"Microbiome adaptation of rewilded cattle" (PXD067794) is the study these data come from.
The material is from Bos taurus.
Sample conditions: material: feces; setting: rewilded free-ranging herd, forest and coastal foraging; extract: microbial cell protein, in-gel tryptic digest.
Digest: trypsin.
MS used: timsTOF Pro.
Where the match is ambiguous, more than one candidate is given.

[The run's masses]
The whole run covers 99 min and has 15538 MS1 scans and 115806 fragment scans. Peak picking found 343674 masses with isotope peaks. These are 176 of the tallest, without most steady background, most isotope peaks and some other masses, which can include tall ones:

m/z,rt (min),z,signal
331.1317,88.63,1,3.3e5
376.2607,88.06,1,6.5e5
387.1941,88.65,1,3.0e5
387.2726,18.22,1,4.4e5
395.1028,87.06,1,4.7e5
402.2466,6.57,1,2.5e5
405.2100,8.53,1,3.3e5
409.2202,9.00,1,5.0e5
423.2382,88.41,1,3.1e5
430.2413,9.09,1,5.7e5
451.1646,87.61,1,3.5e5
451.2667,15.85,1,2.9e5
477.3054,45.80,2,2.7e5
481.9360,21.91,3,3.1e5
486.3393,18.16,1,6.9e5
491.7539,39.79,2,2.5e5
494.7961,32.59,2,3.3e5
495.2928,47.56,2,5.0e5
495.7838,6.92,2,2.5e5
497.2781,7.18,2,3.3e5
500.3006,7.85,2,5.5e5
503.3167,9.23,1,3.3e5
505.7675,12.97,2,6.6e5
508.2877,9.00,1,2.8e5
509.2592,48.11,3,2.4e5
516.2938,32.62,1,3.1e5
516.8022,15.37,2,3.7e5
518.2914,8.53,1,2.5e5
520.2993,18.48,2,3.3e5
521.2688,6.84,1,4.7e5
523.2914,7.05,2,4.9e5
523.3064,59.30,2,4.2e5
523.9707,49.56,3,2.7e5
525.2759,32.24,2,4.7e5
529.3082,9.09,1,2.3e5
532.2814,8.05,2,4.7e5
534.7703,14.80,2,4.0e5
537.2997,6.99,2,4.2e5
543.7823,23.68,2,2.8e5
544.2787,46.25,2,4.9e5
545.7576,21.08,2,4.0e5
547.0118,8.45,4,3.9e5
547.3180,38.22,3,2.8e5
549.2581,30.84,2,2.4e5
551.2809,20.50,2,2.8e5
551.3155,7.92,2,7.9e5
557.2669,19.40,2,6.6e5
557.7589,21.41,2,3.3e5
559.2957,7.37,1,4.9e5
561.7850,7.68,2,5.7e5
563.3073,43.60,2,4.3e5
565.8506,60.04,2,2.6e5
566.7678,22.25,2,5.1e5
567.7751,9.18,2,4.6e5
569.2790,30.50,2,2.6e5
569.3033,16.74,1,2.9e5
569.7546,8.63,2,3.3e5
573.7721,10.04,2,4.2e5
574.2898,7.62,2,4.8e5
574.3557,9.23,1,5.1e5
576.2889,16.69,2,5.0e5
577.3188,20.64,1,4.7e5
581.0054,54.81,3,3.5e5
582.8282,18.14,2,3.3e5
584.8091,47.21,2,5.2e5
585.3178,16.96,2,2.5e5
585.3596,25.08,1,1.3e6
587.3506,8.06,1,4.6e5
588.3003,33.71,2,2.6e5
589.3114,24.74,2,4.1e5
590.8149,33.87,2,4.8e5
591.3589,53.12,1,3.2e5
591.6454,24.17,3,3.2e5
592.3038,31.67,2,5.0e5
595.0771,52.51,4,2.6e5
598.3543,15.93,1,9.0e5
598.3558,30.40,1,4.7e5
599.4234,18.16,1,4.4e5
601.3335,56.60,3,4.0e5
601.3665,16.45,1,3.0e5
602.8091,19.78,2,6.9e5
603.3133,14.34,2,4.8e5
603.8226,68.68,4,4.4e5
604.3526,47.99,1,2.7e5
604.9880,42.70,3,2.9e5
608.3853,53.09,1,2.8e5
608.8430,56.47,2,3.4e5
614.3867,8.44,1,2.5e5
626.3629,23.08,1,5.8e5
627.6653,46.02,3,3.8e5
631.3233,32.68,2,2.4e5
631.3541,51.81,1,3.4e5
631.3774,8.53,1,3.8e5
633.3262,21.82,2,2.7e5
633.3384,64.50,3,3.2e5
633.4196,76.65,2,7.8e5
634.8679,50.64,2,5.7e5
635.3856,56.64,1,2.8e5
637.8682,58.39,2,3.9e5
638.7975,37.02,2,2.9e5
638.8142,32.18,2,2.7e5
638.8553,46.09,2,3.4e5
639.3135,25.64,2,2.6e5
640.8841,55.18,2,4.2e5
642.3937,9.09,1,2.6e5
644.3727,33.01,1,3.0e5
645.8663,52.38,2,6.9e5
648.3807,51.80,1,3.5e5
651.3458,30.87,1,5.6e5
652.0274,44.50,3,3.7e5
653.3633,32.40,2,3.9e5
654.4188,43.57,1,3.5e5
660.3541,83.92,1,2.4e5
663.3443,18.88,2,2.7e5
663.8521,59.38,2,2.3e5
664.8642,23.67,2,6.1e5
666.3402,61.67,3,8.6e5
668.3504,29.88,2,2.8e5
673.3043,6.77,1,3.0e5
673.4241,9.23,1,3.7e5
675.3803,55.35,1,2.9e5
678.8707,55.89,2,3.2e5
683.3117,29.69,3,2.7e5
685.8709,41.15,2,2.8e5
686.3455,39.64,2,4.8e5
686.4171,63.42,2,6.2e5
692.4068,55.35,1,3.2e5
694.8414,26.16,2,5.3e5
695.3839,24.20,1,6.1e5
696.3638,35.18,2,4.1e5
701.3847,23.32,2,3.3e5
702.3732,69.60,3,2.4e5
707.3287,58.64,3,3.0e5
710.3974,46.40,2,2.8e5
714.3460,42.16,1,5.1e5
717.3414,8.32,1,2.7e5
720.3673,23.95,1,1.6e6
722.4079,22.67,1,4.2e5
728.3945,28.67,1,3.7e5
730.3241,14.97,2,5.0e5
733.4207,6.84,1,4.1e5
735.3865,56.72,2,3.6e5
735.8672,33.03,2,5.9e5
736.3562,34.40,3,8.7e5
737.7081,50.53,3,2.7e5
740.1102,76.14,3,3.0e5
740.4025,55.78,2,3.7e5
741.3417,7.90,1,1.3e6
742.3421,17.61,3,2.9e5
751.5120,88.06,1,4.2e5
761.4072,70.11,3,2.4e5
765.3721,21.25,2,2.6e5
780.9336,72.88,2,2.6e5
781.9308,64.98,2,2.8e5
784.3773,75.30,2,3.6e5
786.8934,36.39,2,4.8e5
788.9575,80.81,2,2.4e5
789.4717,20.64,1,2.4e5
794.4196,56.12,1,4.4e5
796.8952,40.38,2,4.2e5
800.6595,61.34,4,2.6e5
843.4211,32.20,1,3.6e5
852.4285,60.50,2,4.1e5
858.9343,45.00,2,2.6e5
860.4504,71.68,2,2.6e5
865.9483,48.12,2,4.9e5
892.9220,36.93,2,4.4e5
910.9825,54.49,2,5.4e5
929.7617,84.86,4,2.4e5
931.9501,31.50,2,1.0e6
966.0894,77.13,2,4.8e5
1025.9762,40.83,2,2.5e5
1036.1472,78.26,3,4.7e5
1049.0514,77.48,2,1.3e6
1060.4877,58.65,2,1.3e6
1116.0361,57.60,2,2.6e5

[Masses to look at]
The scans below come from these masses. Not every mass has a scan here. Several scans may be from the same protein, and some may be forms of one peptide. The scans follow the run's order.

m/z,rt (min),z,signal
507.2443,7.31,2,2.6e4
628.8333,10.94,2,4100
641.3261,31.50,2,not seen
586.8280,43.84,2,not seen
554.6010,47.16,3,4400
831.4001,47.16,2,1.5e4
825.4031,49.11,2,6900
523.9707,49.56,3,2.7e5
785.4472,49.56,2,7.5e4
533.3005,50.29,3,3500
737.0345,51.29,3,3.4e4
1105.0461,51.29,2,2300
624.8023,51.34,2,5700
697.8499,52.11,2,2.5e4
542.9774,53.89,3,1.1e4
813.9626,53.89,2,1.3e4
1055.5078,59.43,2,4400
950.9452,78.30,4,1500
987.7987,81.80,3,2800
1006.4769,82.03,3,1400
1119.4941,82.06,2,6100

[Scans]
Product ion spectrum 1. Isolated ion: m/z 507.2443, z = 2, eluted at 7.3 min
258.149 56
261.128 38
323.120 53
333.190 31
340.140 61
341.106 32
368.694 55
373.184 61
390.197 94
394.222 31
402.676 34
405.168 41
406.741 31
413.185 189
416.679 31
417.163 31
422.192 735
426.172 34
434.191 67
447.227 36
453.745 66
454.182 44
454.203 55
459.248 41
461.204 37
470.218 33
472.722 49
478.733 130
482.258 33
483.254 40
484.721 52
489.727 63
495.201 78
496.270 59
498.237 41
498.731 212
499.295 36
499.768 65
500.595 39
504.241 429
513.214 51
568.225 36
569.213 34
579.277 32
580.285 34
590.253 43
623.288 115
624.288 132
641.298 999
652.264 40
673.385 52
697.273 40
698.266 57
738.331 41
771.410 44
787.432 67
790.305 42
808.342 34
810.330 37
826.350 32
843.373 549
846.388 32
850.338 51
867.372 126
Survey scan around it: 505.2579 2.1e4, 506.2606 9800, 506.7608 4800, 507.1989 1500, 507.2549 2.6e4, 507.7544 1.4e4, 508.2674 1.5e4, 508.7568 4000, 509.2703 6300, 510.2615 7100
Putative peptide: GIW[Oxidation]HNNEK, 0.90
Peak labels:
340.140: W[Oxidation]H internal
373.184: b3
390.197: y3
413.185: y6-H2O++
422.192: y6++
434.191: b7++
454.182: W[Oxidation]HN internal
470.218: y7-NH3++
478.733: y7++
498.237: precursor-H2O++
498.731: precursor-NH3++
504.241: y4
568.225: W[Oxidation]HNN internal
623.288: y5-H2O
624.288: b5
641.298: y5
738.331: b6
826.350: y6-NH3
843.373: y6
850.338: b7-NH3
867.372: b7

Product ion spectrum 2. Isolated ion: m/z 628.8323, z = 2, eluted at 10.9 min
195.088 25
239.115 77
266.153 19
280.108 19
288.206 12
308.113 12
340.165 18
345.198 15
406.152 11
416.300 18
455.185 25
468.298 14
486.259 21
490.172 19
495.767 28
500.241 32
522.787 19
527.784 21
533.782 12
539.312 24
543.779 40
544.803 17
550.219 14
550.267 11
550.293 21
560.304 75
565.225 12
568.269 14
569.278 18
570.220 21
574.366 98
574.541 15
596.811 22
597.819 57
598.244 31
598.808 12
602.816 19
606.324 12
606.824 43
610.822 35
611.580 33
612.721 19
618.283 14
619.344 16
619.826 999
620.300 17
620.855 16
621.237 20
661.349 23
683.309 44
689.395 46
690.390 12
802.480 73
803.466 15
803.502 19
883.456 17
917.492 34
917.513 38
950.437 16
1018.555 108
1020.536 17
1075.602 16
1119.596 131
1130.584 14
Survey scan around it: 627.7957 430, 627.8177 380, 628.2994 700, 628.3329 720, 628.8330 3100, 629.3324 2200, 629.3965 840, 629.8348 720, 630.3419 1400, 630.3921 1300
Putative peptide: HTTDLDASKIR, 0.99
Peak labels:
239.115: b2
288.206: y2
340.165: b3
345.198: y6++
416.300: y3
455.185: b4
550.267: b5-H2O
560.304: y10++
568.269: b5
574.366: y5
619.826: precursor-H2O++
683.309: b6
689.395: y6
802.480: y7
917.513: y8
1018.555: y9
1119.596: y10

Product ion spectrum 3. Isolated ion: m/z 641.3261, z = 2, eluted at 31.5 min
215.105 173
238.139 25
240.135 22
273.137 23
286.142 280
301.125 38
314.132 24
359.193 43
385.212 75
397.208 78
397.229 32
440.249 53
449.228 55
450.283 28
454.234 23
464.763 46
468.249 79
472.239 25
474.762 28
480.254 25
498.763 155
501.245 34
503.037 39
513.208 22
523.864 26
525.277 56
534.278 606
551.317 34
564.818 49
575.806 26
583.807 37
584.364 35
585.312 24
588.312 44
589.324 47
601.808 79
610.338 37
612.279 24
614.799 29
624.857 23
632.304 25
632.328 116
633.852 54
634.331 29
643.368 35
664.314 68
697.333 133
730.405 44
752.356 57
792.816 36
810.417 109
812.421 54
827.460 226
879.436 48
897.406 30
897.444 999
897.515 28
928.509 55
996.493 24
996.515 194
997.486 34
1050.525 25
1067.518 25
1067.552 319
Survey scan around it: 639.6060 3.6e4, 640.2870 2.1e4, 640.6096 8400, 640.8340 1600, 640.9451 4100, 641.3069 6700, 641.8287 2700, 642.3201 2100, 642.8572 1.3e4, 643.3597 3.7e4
Putative peptide: DVAVSLYHYSK, 0.99
Peak labels:
215.105: b2
286.142: b3
385.212: b4
397.208: y3
449.228: y7++
454.234: b5-H2O
472.239: b5
498.763: y8++
501.245: SLYH internal
525.277: y9-H2O++
534.278: y4
583.807: y10++
632.328: precursor-H2O++
697.333: y5
810.417: y6
879.436: y7-H2O
897.444: y7
996.515: y8
1050.525: y9-NH3
1067.552: y9

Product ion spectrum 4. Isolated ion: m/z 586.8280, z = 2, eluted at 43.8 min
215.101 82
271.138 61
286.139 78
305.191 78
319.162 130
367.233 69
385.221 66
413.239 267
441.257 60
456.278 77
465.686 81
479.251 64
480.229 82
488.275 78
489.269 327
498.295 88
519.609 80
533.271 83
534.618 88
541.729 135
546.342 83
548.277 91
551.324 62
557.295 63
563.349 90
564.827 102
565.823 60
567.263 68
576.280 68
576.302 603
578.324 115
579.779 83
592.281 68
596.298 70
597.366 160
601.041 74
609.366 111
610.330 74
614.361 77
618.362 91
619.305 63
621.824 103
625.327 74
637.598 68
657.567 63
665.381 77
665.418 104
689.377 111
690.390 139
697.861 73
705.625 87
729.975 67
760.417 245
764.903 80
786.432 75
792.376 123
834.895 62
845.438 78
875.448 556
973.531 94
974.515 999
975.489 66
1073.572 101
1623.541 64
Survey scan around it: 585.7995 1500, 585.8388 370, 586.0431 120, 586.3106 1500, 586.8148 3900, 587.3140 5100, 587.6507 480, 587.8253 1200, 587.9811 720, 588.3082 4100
Putative peptide: VVVDALSGLKGD, 0.99
Peak labels:
215.101: VD internal
286.139: VDA internal
319.162: y3
413.239: b4
479.251: y10-NH3++
489.269: y5
576.302: y6
578.324: precursor-NH3++
597.366: b6
689.377: y7
760.417: y8
875.448: y9
974.515: y10
1073.572: y11

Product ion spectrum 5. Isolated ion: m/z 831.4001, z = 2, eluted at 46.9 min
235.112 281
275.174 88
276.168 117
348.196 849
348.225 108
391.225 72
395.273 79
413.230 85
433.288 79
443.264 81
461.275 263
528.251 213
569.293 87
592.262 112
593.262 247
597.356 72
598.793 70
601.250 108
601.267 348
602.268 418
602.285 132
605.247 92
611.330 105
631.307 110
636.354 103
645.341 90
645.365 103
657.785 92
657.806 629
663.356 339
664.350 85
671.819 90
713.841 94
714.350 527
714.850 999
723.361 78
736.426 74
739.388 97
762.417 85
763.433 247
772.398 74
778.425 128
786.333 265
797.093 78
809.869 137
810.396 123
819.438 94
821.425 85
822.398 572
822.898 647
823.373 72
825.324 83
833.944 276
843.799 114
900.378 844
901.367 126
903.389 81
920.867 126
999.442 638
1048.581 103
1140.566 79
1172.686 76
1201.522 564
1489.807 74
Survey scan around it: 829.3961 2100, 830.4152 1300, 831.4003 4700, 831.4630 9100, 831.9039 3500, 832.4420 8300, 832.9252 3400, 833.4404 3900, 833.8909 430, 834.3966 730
Putative peptide: SFLIW[Oxidation]VNEEDHTR, 0.90
Peak labels:
235.112: b2
276.168: y2
348.196: b3
413.230: y3
443.264: b4-H2O
461.275: b4
528.251: y4
592.262: y9-H2O++
601.267: y9++
645.341: b5-H2O
657.806: y10++
663.356: b5
714.350: y11++
762.417: b6
786.333: y6
822.398: precursor-H2O++
822.898: precursor-NH3++
900.378: y7
999.442: y8
1201.522: y9

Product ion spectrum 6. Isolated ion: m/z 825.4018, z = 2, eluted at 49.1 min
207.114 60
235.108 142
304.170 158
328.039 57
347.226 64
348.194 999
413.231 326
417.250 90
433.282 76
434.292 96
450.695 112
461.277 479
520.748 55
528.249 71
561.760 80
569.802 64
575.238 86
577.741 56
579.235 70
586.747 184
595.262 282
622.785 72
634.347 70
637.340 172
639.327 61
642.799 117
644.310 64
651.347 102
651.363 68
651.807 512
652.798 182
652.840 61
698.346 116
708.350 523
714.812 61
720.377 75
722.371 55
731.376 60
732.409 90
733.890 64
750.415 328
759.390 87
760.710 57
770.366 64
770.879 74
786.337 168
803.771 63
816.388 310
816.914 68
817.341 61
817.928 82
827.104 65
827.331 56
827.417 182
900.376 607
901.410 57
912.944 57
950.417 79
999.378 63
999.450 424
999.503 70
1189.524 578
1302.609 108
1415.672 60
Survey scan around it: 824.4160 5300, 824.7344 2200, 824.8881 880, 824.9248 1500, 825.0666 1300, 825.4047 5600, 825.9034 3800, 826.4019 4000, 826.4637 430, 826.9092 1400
Relative to scan 5, the neutral mass is about 12.00 Da lighter. Shared peaks include scan 5's b2, b3, b4, y3, y4, y6, y7 and y8. Shifted by that mass, divided by the ion's charge: scan 5's b5 to 651.347, b6 to 750.415, y9 to 1189.524, y9++ to 595.262, y10++ to 651.807.
Putative peptide: SFLIW[Trp->Kynurenin]VNEEDHTR, 0.90
Peak labels:
207.114: a2
235.108: b2
348.194: b3
413.231: y3
417.250: LIW[Trp->Kynurenin] internal
433.282: a4
450.695: y7++
461.277: b4
528.249: y4
586.747: y9-NH3++
595.262: y9++
642.799: y10-H2O++
651.347: b5
651.807: y10++
708.350: y11++
732.409: b6-H2O
750.415: b6
786.337: y6
816.388: precursor-H2O++
900.376: y7
999.450: y8
1189.524: y9
1302.609: y10
1415.672: y11

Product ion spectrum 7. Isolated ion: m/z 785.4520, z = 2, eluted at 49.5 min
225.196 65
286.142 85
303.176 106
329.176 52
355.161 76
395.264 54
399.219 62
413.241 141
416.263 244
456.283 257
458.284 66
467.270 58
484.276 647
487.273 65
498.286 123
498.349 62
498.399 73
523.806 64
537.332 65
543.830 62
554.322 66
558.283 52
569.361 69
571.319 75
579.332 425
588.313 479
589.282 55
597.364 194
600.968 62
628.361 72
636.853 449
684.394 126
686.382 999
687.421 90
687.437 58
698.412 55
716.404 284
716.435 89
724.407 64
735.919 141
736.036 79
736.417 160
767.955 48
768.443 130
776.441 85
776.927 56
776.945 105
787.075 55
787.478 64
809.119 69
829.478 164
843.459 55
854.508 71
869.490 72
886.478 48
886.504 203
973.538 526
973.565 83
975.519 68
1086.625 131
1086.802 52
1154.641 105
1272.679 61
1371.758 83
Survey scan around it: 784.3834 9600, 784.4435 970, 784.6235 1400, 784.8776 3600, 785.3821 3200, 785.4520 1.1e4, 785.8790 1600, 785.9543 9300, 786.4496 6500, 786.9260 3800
Against scan 4, the neutral mass is about 397.25 Da heavier. Shared peaks include scan 4's b4 and b6. Shifted by that mass: that scan's y3 to 716.404 (y7 here), y5 to 886.504 (y9 here), y6 to 973.538 (y10 here), y7 to 1086.625 (y11 here), y9 to 1272.679 (y13 here).
Putative peptide: VVVDALSGLKGDLAGR, 0.99
Peak labels:
286.142: VDA internal
303.176: y3
413.241: b4
416.263: y4
456.283: a5
484.276: b5
487.273: y10++
579.332: y12++
588.313: y6
597.364: b6
636.853: y13++
684.394: b7
686.382: y14++
716.404: y7
735.919: y15++
736.417: y15++ isotope
776.441: precursor-H2O++
776.945: precursor-NH3++
829.478: y8
854.508: b9
869.490: y9-NH3
886.504: y9
973.538: y10
1086.625: y11
1154.641: b12
1272.679: y13
1371.758: y14

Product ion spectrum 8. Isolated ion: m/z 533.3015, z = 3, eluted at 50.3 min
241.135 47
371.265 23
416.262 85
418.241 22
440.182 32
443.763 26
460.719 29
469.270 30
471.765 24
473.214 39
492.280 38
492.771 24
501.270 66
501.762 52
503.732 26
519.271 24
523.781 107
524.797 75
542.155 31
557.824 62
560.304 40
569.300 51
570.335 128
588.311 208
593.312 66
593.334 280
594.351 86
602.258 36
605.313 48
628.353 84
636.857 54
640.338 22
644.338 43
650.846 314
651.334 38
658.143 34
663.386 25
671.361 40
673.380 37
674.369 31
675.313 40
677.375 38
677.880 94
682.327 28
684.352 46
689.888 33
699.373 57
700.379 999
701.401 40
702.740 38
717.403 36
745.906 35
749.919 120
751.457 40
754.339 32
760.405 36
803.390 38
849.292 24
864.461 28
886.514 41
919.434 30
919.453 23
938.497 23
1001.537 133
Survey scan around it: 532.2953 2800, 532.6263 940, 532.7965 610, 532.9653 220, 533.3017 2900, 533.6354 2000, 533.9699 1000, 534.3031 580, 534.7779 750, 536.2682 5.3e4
Relative to scan 7, this peptide measures about 27.99 Da heavier. The peaks in common include scan 7's y4, y6 and y9. Moved by the same mass, divided by the ion's charge: scan 7's y10 to 1001.537, y10++ to 501.270, y12++ to 593.334, y13++ to 650.846, y14++ to 700.379.
Putative peptide: VVVDALS[Formyl]GLKGDLAGR, 0.90
Peak labels:
416.262: y4
443.763: y9++
501.270: y10++
557.824: y11++
588.311: y6
593.334: y12++
650.846: y13++
699.373: y7-NH3
700.379: y14++
749.919: y15++
886.514: y9
1001.537: y10

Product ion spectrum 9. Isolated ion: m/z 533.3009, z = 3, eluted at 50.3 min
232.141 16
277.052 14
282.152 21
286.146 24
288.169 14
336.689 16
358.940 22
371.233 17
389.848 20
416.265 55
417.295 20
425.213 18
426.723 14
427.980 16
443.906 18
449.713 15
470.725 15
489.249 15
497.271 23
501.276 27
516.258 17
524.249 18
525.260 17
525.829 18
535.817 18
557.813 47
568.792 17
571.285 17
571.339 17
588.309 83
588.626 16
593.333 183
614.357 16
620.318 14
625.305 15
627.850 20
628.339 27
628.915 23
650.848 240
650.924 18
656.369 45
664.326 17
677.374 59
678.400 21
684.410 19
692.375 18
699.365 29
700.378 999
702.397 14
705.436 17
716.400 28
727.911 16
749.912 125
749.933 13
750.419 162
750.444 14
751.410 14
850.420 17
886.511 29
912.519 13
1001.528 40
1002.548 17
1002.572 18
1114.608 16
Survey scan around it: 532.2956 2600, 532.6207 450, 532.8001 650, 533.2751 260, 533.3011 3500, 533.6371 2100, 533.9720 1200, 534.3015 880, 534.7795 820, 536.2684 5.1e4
The same precursor as scan 8 and at about the same time. Recurring here: scan 8's y9, y10, y10++, y11++, y12++, y13++, y14++ and y15++.
Putative peptide: VVVDALS[Formyl]GLKGDLAGR, 0.90
Peak labels:
232.141: y2
286.146: y3-NH3
416.265: y4
501.276: y10++
557.813: y11++
571.285: y6-NH3
588.309: y6
593.333: y12++
650.848: y13++
699.365: y7-NH3
700.378: y14++
716.400: y7
749.912: y15++
750.419: y15++ isotope
751.410: b8-H2O
886.511: y9
1001.528: y10
1114.608: y11

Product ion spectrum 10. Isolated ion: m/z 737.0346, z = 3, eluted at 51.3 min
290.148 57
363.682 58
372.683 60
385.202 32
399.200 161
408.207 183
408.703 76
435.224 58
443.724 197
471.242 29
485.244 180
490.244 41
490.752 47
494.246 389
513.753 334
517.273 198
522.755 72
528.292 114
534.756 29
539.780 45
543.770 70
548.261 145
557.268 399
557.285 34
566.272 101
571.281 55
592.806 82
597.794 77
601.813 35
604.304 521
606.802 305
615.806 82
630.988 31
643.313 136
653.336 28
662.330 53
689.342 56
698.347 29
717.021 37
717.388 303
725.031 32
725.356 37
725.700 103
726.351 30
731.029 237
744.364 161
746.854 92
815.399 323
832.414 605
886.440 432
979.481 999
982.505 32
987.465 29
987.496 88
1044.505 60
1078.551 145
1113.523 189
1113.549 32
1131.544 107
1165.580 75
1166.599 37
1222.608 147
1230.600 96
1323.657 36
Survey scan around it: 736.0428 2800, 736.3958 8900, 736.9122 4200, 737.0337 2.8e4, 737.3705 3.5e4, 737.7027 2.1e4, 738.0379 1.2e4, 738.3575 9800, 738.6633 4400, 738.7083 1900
Putative peptide: RGTGGVDTAATGSVFDISNLDR, 0.99
Peak labels:
290.148: y2
363.682: b8-H2O++
372.683: b8++
399.200: b9-H2O++
408.207: b9++
443.724: b10++
485.244: b11-H2O++
490.244: y8++
494.246: b11++
513.753: b12-H2O++
517.273: y4
522.755: b12++
528.292: b6
539.780: y9++
557.268: b13-H2O++
566.272: b13++
604.304: y5
606.802: b14-H2O++
615.806: b14++
643.313: b7
662.330: y12++
689.342: b15++
717.388: y6
726.351: b8-H2O
731.029: precursor-H2O+++
744.364: b8
746.854: b16++
815.399: b9
832.414: y7
886.440: b10
979.481: y8
987.496: b11
1044.505: b12
1078.551: y9
1113.523: b13-H2O
1131.544: b13
1165.580: y10
1222.608: y11
1230.600: b14
1323.657: y12

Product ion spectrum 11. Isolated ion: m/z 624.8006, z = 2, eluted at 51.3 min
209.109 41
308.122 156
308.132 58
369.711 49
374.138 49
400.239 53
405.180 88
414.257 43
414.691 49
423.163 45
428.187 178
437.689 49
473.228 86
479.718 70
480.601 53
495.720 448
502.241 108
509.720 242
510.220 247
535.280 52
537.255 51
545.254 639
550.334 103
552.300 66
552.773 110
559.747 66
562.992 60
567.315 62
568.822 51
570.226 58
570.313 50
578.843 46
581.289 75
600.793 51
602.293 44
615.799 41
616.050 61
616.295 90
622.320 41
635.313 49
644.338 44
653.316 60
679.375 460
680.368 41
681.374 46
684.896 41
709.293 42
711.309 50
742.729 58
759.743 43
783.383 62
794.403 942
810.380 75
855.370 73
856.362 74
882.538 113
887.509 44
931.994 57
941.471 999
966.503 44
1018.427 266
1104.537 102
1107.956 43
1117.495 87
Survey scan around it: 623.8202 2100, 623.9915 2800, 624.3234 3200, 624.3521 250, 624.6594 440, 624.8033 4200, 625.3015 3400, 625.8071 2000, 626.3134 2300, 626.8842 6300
Putative peptide: SGYFDERYVL, 0.99
Peak labels:
308.122: b3
428.187: b7++
509.720: b8++
510.220: b8++ isotope
550.334: y4
552.773: y8++
570.226: b5
581.289: y9++
615.799: precursor-H2O++
616.295: precursor-NH3++
679.375: y5
794.403: y6
855.370: b7
941.471: y7
1018.427: b8
1104.537: y8
1117.495: b9

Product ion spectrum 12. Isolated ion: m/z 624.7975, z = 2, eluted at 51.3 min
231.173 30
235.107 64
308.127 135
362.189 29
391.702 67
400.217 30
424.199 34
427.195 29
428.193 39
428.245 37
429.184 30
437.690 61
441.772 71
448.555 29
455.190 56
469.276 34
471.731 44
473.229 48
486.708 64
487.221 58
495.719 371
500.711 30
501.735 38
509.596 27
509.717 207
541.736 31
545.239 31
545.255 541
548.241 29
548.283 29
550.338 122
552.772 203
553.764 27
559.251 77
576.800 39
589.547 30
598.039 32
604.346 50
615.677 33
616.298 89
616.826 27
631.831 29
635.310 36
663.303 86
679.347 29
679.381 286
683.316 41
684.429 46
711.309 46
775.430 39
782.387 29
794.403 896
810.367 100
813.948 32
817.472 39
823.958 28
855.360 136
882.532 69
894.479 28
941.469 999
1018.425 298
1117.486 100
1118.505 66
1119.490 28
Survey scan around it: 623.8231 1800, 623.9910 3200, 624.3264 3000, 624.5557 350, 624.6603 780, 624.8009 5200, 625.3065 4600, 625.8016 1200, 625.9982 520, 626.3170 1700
Same precursor as scan 11 and at about the same time. Shared peaks include scan 11's b8, b8++, b9, y4, y5, y6, y7 and y8++.
Putative peptide: SGYFDERYVL, 0.99
Peak labels:
231.173: y2
308.127: b3
427.195: a4
428.193: b7++
455.190: b4
500.711: b8-H2O++
509.717: b8++
548.283: ERYV internal
550.338: y4
552.772: y8++
559.251: b9++
679.381: y5
794.403: y6
855.360: b7
941.469: y7
1018.425: b8
1117.486: b9

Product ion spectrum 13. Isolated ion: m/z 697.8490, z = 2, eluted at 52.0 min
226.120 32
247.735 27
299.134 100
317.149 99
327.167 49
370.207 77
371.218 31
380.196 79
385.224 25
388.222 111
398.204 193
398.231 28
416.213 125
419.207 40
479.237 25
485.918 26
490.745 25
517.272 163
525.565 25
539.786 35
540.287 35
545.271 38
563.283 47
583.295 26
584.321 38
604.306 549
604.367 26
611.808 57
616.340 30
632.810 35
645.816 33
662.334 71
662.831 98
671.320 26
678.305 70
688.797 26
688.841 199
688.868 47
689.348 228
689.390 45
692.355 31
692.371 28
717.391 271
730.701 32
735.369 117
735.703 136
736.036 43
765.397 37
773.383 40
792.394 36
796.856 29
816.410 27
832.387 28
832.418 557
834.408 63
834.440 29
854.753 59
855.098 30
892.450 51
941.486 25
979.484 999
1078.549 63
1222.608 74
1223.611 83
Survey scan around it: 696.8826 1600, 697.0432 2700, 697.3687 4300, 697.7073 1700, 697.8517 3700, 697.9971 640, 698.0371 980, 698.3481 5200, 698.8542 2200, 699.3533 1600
Relative to scan 10, this peptide measures about 814.40 Da lighter. The peaks in common include that scan's y5, y6, y7, y8, y9, y9++, y11 and y12++. Moved by the same mass: that scan's b13 to 317.149 (b4 here), b14 to 416.213 (b5 here).
Putative peptide: ATGSVFDISNLDR, 0.99
Peak labels:
299.134: b4-H2O
317.149: b4
385.224: y3-H2O
388.222: a5
398.204: b5-H2O
416.213: b5
517.272: y4
539.786: y9++
540.287: y9++ isotope
545.271: b6-H2O
563.283: b6
583.295: y10++
604.306: y5
611.808: y11++
662.334: y12++
662.831: y12++ isotope
678.305: b7
688.841: precursor-H2O++
689.348: precursor-NH3++
717.391: y6
773.383: b8-H2O
832.418: y7
979.484: y8
1078.549: y9
1222.608: y11
1223.611: y11 isotope

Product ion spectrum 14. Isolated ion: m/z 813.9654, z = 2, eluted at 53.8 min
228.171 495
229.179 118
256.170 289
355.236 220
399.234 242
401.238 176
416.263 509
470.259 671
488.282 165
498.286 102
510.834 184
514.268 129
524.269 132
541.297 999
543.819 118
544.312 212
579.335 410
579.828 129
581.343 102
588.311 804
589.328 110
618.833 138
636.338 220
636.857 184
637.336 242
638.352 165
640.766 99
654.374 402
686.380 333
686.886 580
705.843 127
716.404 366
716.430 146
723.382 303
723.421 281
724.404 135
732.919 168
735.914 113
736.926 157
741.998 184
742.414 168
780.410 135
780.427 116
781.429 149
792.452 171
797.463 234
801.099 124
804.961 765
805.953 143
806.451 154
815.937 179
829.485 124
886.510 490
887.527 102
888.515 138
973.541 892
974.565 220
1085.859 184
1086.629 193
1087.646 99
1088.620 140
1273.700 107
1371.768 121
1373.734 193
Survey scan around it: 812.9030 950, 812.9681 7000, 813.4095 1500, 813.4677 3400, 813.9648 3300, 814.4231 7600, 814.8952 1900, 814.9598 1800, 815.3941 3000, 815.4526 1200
Relative to scan 7, the neutral mass is about 57.03 Da heavier. The peaks in common include scan 7's y9, y10, y11, y12++, y13++, y14, y14++ and y15++. Moved by the same mass: that scan's b4 to 470.259, b5 to 541.297.
Putative peptide: [Carbamidomethyl]-VVVDALSGLKGDLAGR, 0.90
Peak labels:
228.171: a2
256.170: b2
355.236: b3
399.234: y4-NH3
416.263: y4
470.259: b4
514.268: y5-NH3
541.297: b5
543.819: y11++
579.335: y12++
588.311: y6
636.857: y13++
654.374: b6
686.380: y14++
716.404: y7
735.914: y15++
780.427: b8-H2O
804.961: precursor-H2O++
829.485: y8
886.510: y9
973.541: y10
1086.629: y11
1371.768: y14

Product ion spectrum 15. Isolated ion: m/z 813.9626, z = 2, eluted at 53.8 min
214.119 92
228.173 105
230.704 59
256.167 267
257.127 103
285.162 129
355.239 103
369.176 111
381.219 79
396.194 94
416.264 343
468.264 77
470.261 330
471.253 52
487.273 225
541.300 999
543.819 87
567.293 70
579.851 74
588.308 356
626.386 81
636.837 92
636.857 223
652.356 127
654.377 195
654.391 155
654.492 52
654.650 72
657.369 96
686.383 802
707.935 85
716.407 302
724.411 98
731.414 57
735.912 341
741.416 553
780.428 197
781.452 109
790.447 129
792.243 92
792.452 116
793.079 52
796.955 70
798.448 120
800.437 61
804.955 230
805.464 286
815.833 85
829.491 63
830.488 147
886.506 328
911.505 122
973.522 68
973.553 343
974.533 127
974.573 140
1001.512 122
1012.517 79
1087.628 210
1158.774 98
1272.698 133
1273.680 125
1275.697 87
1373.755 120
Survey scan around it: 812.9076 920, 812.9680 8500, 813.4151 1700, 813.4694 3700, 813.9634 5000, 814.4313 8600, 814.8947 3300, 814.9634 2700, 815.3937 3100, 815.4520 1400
Same precursor as scan 14 and at about the same time. Shared peaks include scan 14's y7, y8, y9, y10, y11++, y13++, y14++ and y15++.
Putative peptide: [Carbamidomethyl]-VVVDALSGLKGDLAGR, 0.90
Peak labels:
228.173: a2
256.167: b2
355.239: b3
416.264: y4
470.261: b4
487.273: y10++
541.300: b5
543.819: y11++
588.308: y6
626.386: a6
636.857: y13++
654.377: b6
686.383: y14++
716.407: y7
735.912: y15++
741.416: b7
780.428: b8-H2O
798.448: b8
804.955: precursor-H2O++
805.464: precursor-NH3++
829.491: y8
886.506: y9
911.505: b9
973.553: y10
1272.698: y13

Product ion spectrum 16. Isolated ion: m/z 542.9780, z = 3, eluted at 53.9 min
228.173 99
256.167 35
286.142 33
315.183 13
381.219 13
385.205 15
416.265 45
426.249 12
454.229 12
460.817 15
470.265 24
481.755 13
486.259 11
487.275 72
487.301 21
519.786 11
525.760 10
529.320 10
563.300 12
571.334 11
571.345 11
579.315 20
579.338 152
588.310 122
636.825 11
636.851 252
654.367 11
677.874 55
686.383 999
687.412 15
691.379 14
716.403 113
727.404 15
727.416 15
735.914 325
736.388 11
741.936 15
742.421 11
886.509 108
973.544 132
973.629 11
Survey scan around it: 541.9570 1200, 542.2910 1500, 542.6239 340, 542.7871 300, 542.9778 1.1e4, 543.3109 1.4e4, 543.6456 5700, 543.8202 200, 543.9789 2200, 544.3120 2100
The same neutral mass as scan 15, at another charge and at about the same time. Recurring here: scan 15's y6, y7, y9, y10, y10++, y13++, y14++ and y15++.
Putative peptide: [Carbamidomethyl]-VVVDALSGLKGDLAGR, 0.80
Peak labels:
228.173: a2
256.167: b2
286.142: y6-NH3++
416.265: y4
470.265: b4
487.275: y10++
579.338: y12++
588.310: y6
636.851: y13++
654.367: b13-NH3++
677.874: y14-NH3++
686.383: y14++
716.403: y7
727.404: y15-NH3++
735.914: y15++
886.509: y9
973.544: y10

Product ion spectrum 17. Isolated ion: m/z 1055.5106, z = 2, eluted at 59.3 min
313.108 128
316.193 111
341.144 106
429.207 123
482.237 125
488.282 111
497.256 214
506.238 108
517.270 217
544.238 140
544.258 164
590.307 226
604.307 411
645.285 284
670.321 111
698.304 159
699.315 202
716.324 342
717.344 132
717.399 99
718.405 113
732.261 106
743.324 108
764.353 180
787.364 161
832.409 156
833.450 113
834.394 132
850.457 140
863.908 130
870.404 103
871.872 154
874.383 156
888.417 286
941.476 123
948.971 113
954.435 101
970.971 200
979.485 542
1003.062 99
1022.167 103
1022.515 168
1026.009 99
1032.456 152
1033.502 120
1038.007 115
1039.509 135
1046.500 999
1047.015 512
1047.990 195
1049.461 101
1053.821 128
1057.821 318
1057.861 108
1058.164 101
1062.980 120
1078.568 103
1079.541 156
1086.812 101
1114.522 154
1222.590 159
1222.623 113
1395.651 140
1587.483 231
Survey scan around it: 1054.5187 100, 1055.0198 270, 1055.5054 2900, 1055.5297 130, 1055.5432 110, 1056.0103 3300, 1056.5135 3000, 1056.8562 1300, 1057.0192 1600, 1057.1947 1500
Relative to scan 10, the neutral mass is about 99.08 Da lighter. The peaks in common include scan 10's y4, y5, y6, y7, y8, y9 and y11. Shifted by that mass: scan 10's b6 to 429.207 (b5 here), b7 to 544.238 (b6 here), b8 to 645.285 (b7 here), b9 to 716.324 (b8 here), b10 to 787.364 (b9 here).
Putative peptide: [Carbamidomethyl]-GTGGVDTAATGSVFDISNLDR, 0.75
Peak labels:
429.207: b5
517.270: y4
544.238: b6
604.307: y5
645.285: b7
698.304: b8-H2O
716.324: b8
717.399: y6
787.364: b9
832.409: y7
870.404: b10-H2O
888.417: b10
979.485: y8
1032.456: b12
1046.500: precursor-H2O++
1078.568: y9
1222.590: y11

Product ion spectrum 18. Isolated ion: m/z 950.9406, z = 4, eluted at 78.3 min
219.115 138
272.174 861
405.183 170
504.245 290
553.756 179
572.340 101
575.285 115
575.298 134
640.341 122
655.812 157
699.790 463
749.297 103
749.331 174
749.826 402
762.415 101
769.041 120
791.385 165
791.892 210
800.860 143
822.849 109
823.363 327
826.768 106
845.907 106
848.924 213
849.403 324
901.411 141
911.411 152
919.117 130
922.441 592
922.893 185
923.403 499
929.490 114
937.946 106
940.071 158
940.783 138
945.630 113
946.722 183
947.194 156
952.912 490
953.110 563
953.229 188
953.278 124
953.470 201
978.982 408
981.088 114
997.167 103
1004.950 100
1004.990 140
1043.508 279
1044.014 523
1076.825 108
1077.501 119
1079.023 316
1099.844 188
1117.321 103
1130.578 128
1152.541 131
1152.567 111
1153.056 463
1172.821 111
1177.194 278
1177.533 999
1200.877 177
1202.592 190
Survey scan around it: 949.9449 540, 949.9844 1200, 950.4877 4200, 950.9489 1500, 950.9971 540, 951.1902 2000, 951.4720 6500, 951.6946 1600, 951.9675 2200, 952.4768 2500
Putative peptide: TVGM[Oxidation]VAGDEETYEVFAELFDPVIQERHN[Deamidated]GYDPR, 0.60 / TVGM[Oxidation]VAGDEETYEVFAELFDPVIQ[Deamidated]ERHNGYDPR, 0.25
These differ only in where the modification sits.
Peak labels under the best match:
272.174: y2
405.183: b4
504.245: b5
575.285: b6
791.385: y13++
791.892: y13++ isotope
922.441: y15++
978.982: y16++
1043.508: y17++
1044.014: y17++ isotope
1079.023: y18++
1099.844: y28+++
1152.567: y19++
1177.194: b31+++
1177.533: b31+++ isotope
1200.877: y31+++

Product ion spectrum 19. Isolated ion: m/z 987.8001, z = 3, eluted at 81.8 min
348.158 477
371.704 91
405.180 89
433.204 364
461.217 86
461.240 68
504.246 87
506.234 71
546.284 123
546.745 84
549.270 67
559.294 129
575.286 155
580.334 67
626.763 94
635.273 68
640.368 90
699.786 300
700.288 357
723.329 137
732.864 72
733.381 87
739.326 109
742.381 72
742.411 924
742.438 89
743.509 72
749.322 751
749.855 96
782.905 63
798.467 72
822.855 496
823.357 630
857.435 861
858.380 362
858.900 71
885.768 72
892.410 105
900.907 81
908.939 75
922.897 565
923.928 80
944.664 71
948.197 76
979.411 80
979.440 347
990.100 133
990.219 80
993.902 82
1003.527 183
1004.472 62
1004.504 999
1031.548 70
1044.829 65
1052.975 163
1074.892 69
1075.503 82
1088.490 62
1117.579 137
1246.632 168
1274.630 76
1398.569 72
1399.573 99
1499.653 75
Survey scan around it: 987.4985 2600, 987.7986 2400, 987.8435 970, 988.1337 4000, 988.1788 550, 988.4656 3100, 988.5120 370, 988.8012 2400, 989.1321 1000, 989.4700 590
Putative peptide: TVGM[Oxidation]VAGDEETYEVFAELFDPVIQ[Deamidated]ER, 0.85
Peak labels:
371.704: y6++
405.180: b4
433.204: y3
461.240: FAEL internal
504.246: b5
546.284: y4
559.294: y9++
575.286: b6
732.864: y12++
742.411: y6
857.435: y7
858.380: b9-H2O
1004.504: y8
1117.579: y9
1246.632: y10
1398.569: b13
1399.573: b13 isotope

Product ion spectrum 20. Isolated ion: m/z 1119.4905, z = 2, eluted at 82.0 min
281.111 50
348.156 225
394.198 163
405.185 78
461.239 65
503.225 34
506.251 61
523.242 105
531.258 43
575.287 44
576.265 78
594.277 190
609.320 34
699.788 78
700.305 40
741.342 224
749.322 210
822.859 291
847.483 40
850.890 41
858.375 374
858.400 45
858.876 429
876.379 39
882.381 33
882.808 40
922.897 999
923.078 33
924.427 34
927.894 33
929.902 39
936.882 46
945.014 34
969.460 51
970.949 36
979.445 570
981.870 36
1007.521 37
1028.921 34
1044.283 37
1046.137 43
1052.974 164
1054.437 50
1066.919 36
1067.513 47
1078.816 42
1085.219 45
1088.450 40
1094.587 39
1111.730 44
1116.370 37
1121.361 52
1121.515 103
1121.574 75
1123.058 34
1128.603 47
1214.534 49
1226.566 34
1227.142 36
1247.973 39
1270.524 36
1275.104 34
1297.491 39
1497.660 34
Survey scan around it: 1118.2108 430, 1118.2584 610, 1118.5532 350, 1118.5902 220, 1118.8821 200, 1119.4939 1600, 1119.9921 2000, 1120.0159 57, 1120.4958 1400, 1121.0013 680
Putative peptide: TVGM[Oxidation]VAGDEETYEVFAELFD, 0.90
Peak labels:
281.111: y2
348.156: FAE internal
394.198: y3
405.185: b4
461.239: FAEL internal
523.242: y4
575.287: b6
576.265: y5-H2O
594.277: y5
741.342: y6
858.375: b9-H2O
876.379: b9
969.460: y8
1088.450: b11-H2O
1497.660: b14

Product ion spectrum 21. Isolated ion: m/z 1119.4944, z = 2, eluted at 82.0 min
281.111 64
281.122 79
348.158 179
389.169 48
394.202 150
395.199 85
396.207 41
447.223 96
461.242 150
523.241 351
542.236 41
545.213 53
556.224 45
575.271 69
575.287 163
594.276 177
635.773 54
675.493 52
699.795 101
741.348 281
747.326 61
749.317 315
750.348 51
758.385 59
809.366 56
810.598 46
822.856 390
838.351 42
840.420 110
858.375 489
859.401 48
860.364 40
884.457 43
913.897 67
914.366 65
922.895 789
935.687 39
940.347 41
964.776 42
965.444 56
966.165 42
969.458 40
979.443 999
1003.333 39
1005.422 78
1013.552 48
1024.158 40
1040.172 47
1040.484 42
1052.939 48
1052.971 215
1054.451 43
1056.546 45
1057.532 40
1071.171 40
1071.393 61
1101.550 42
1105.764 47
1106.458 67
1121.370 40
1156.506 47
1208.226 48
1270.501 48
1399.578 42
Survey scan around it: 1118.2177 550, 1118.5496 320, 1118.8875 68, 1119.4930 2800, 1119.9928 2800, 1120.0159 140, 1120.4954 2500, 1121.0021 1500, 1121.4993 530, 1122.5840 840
The same precursor as scan 20 and at about the same time. Shared peaks include scan 20's b6, y2, y3, y4, y5, y6 and y8.
Putative peptide: TVGM[Oxidation]VAGDEETYEVFAELFD, 0.98
Peak labels:
281.111: y2
348.158: FAE internal
394.202: y3
447.223: EVFA internal
461.242: FAEL internal
523.241: y4
575.287: b6
594.276: y5
741.348: y6
747.326: b8
840.420: y7
858.375: b9-H2O
969.458: y8
1005.422: b10
1106.458: b11

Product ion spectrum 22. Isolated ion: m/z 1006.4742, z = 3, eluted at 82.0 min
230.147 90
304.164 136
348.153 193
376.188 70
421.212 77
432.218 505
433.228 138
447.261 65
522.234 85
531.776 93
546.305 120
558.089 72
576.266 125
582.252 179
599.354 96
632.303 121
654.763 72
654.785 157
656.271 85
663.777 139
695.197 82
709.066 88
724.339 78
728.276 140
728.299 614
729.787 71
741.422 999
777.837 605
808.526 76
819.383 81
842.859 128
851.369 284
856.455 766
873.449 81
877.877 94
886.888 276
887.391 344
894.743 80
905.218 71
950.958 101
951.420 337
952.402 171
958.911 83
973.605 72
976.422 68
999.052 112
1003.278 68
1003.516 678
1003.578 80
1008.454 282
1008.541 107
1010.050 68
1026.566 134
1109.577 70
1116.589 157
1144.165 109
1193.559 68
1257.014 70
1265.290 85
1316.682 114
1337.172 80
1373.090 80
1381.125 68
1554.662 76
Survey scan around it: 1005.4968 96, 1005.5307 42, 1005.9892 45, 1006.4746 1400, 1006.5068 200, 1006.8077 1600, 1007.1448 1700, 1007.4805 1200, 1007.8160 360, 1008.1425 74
Putative peptide: not identified

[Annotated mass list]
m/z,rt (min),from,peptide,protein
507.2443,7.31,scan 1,GIW[Oxidation]HNNEK,CKMT1
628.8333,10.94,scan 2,HTTDLDASKIR,CKMT1
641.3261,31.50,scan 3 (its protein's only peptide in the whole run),DVAVSLYHYSK,SULT2B1 (rests on one peptide)
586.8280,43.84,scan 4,VVVDALSGLKGD,CKMT1
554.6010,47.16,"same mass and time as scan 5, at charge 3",SFLIW[Oxidation]VNEEDHTR,CKMT1
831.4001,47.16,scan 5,SFLIW[Oxidation]VNEEDHTR,CKMT1
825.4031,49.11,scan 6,SFLIW[Trp->Kynurenin]VNEEDHTR,CKMT1
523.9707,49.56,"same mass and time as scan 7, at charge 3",VVVDALSGLKGDLAGR,CKMT1
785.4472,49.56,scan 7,VVVDALSGLKGDLAGR,CKMT1
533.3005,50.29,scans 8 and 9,VVVDALS[Formyl]GLKGDLAGR,CKMT1
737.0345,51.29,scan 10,RGTGGVDTAATGSVFDISNLDR,CKMT1
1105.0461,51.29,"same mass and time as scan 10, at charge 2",RGTGGVDTAATGSVFDISNLDR,CKMT1
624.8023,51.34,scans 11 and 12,SGYFDERYVL,CKMT1
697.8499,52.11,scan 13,ATGSVFDISNLDR,CKMT1
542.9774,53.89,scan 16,[Carbamidomethyl]-VVVDALSGLKGDLAGR (uncertain),"CKMT1, if the peptide is right"
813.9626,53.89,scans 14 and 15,[Carbamidomethyl]-VVVDALSGLKGDLAGR,CKMT1
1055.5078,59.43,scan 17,[Carbamidomethyl]-GTGGVDTAATGSVFDISNLDR (uncertain),"CKMT1, if the peptide is right"
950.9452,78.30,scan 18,TVGM[Oxidation]VAGDEETYEVFAELFDPVIQERHN[Deamidated]GYDPR (site uncertain),CKMT1
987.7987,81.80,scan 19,TVGM[Oxidation]VAGDEETYEVFAELFDPVIQ[Deamidated]ER,CKMT1
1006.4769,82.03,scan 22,not assigned,-
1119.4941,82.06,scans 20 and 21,TVGM[Oxidation]VAGDEETYEVFAELFD,CKMT1

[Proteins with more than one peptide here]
- Scans 1, 2, 4, 5, 6, 7, 8, 9, 10, 11, 12, 13, 14, 15, 18, 19, 20 and 21: 11 peptides of Creatine kinase U-type, mitochondrial (CKMT1, Q9TTK8). These scans cover residues 104-136, 140-160, 190-205, 249-269 and 353-374 of its 416 residues. Scans 16 and 17 may belong here too.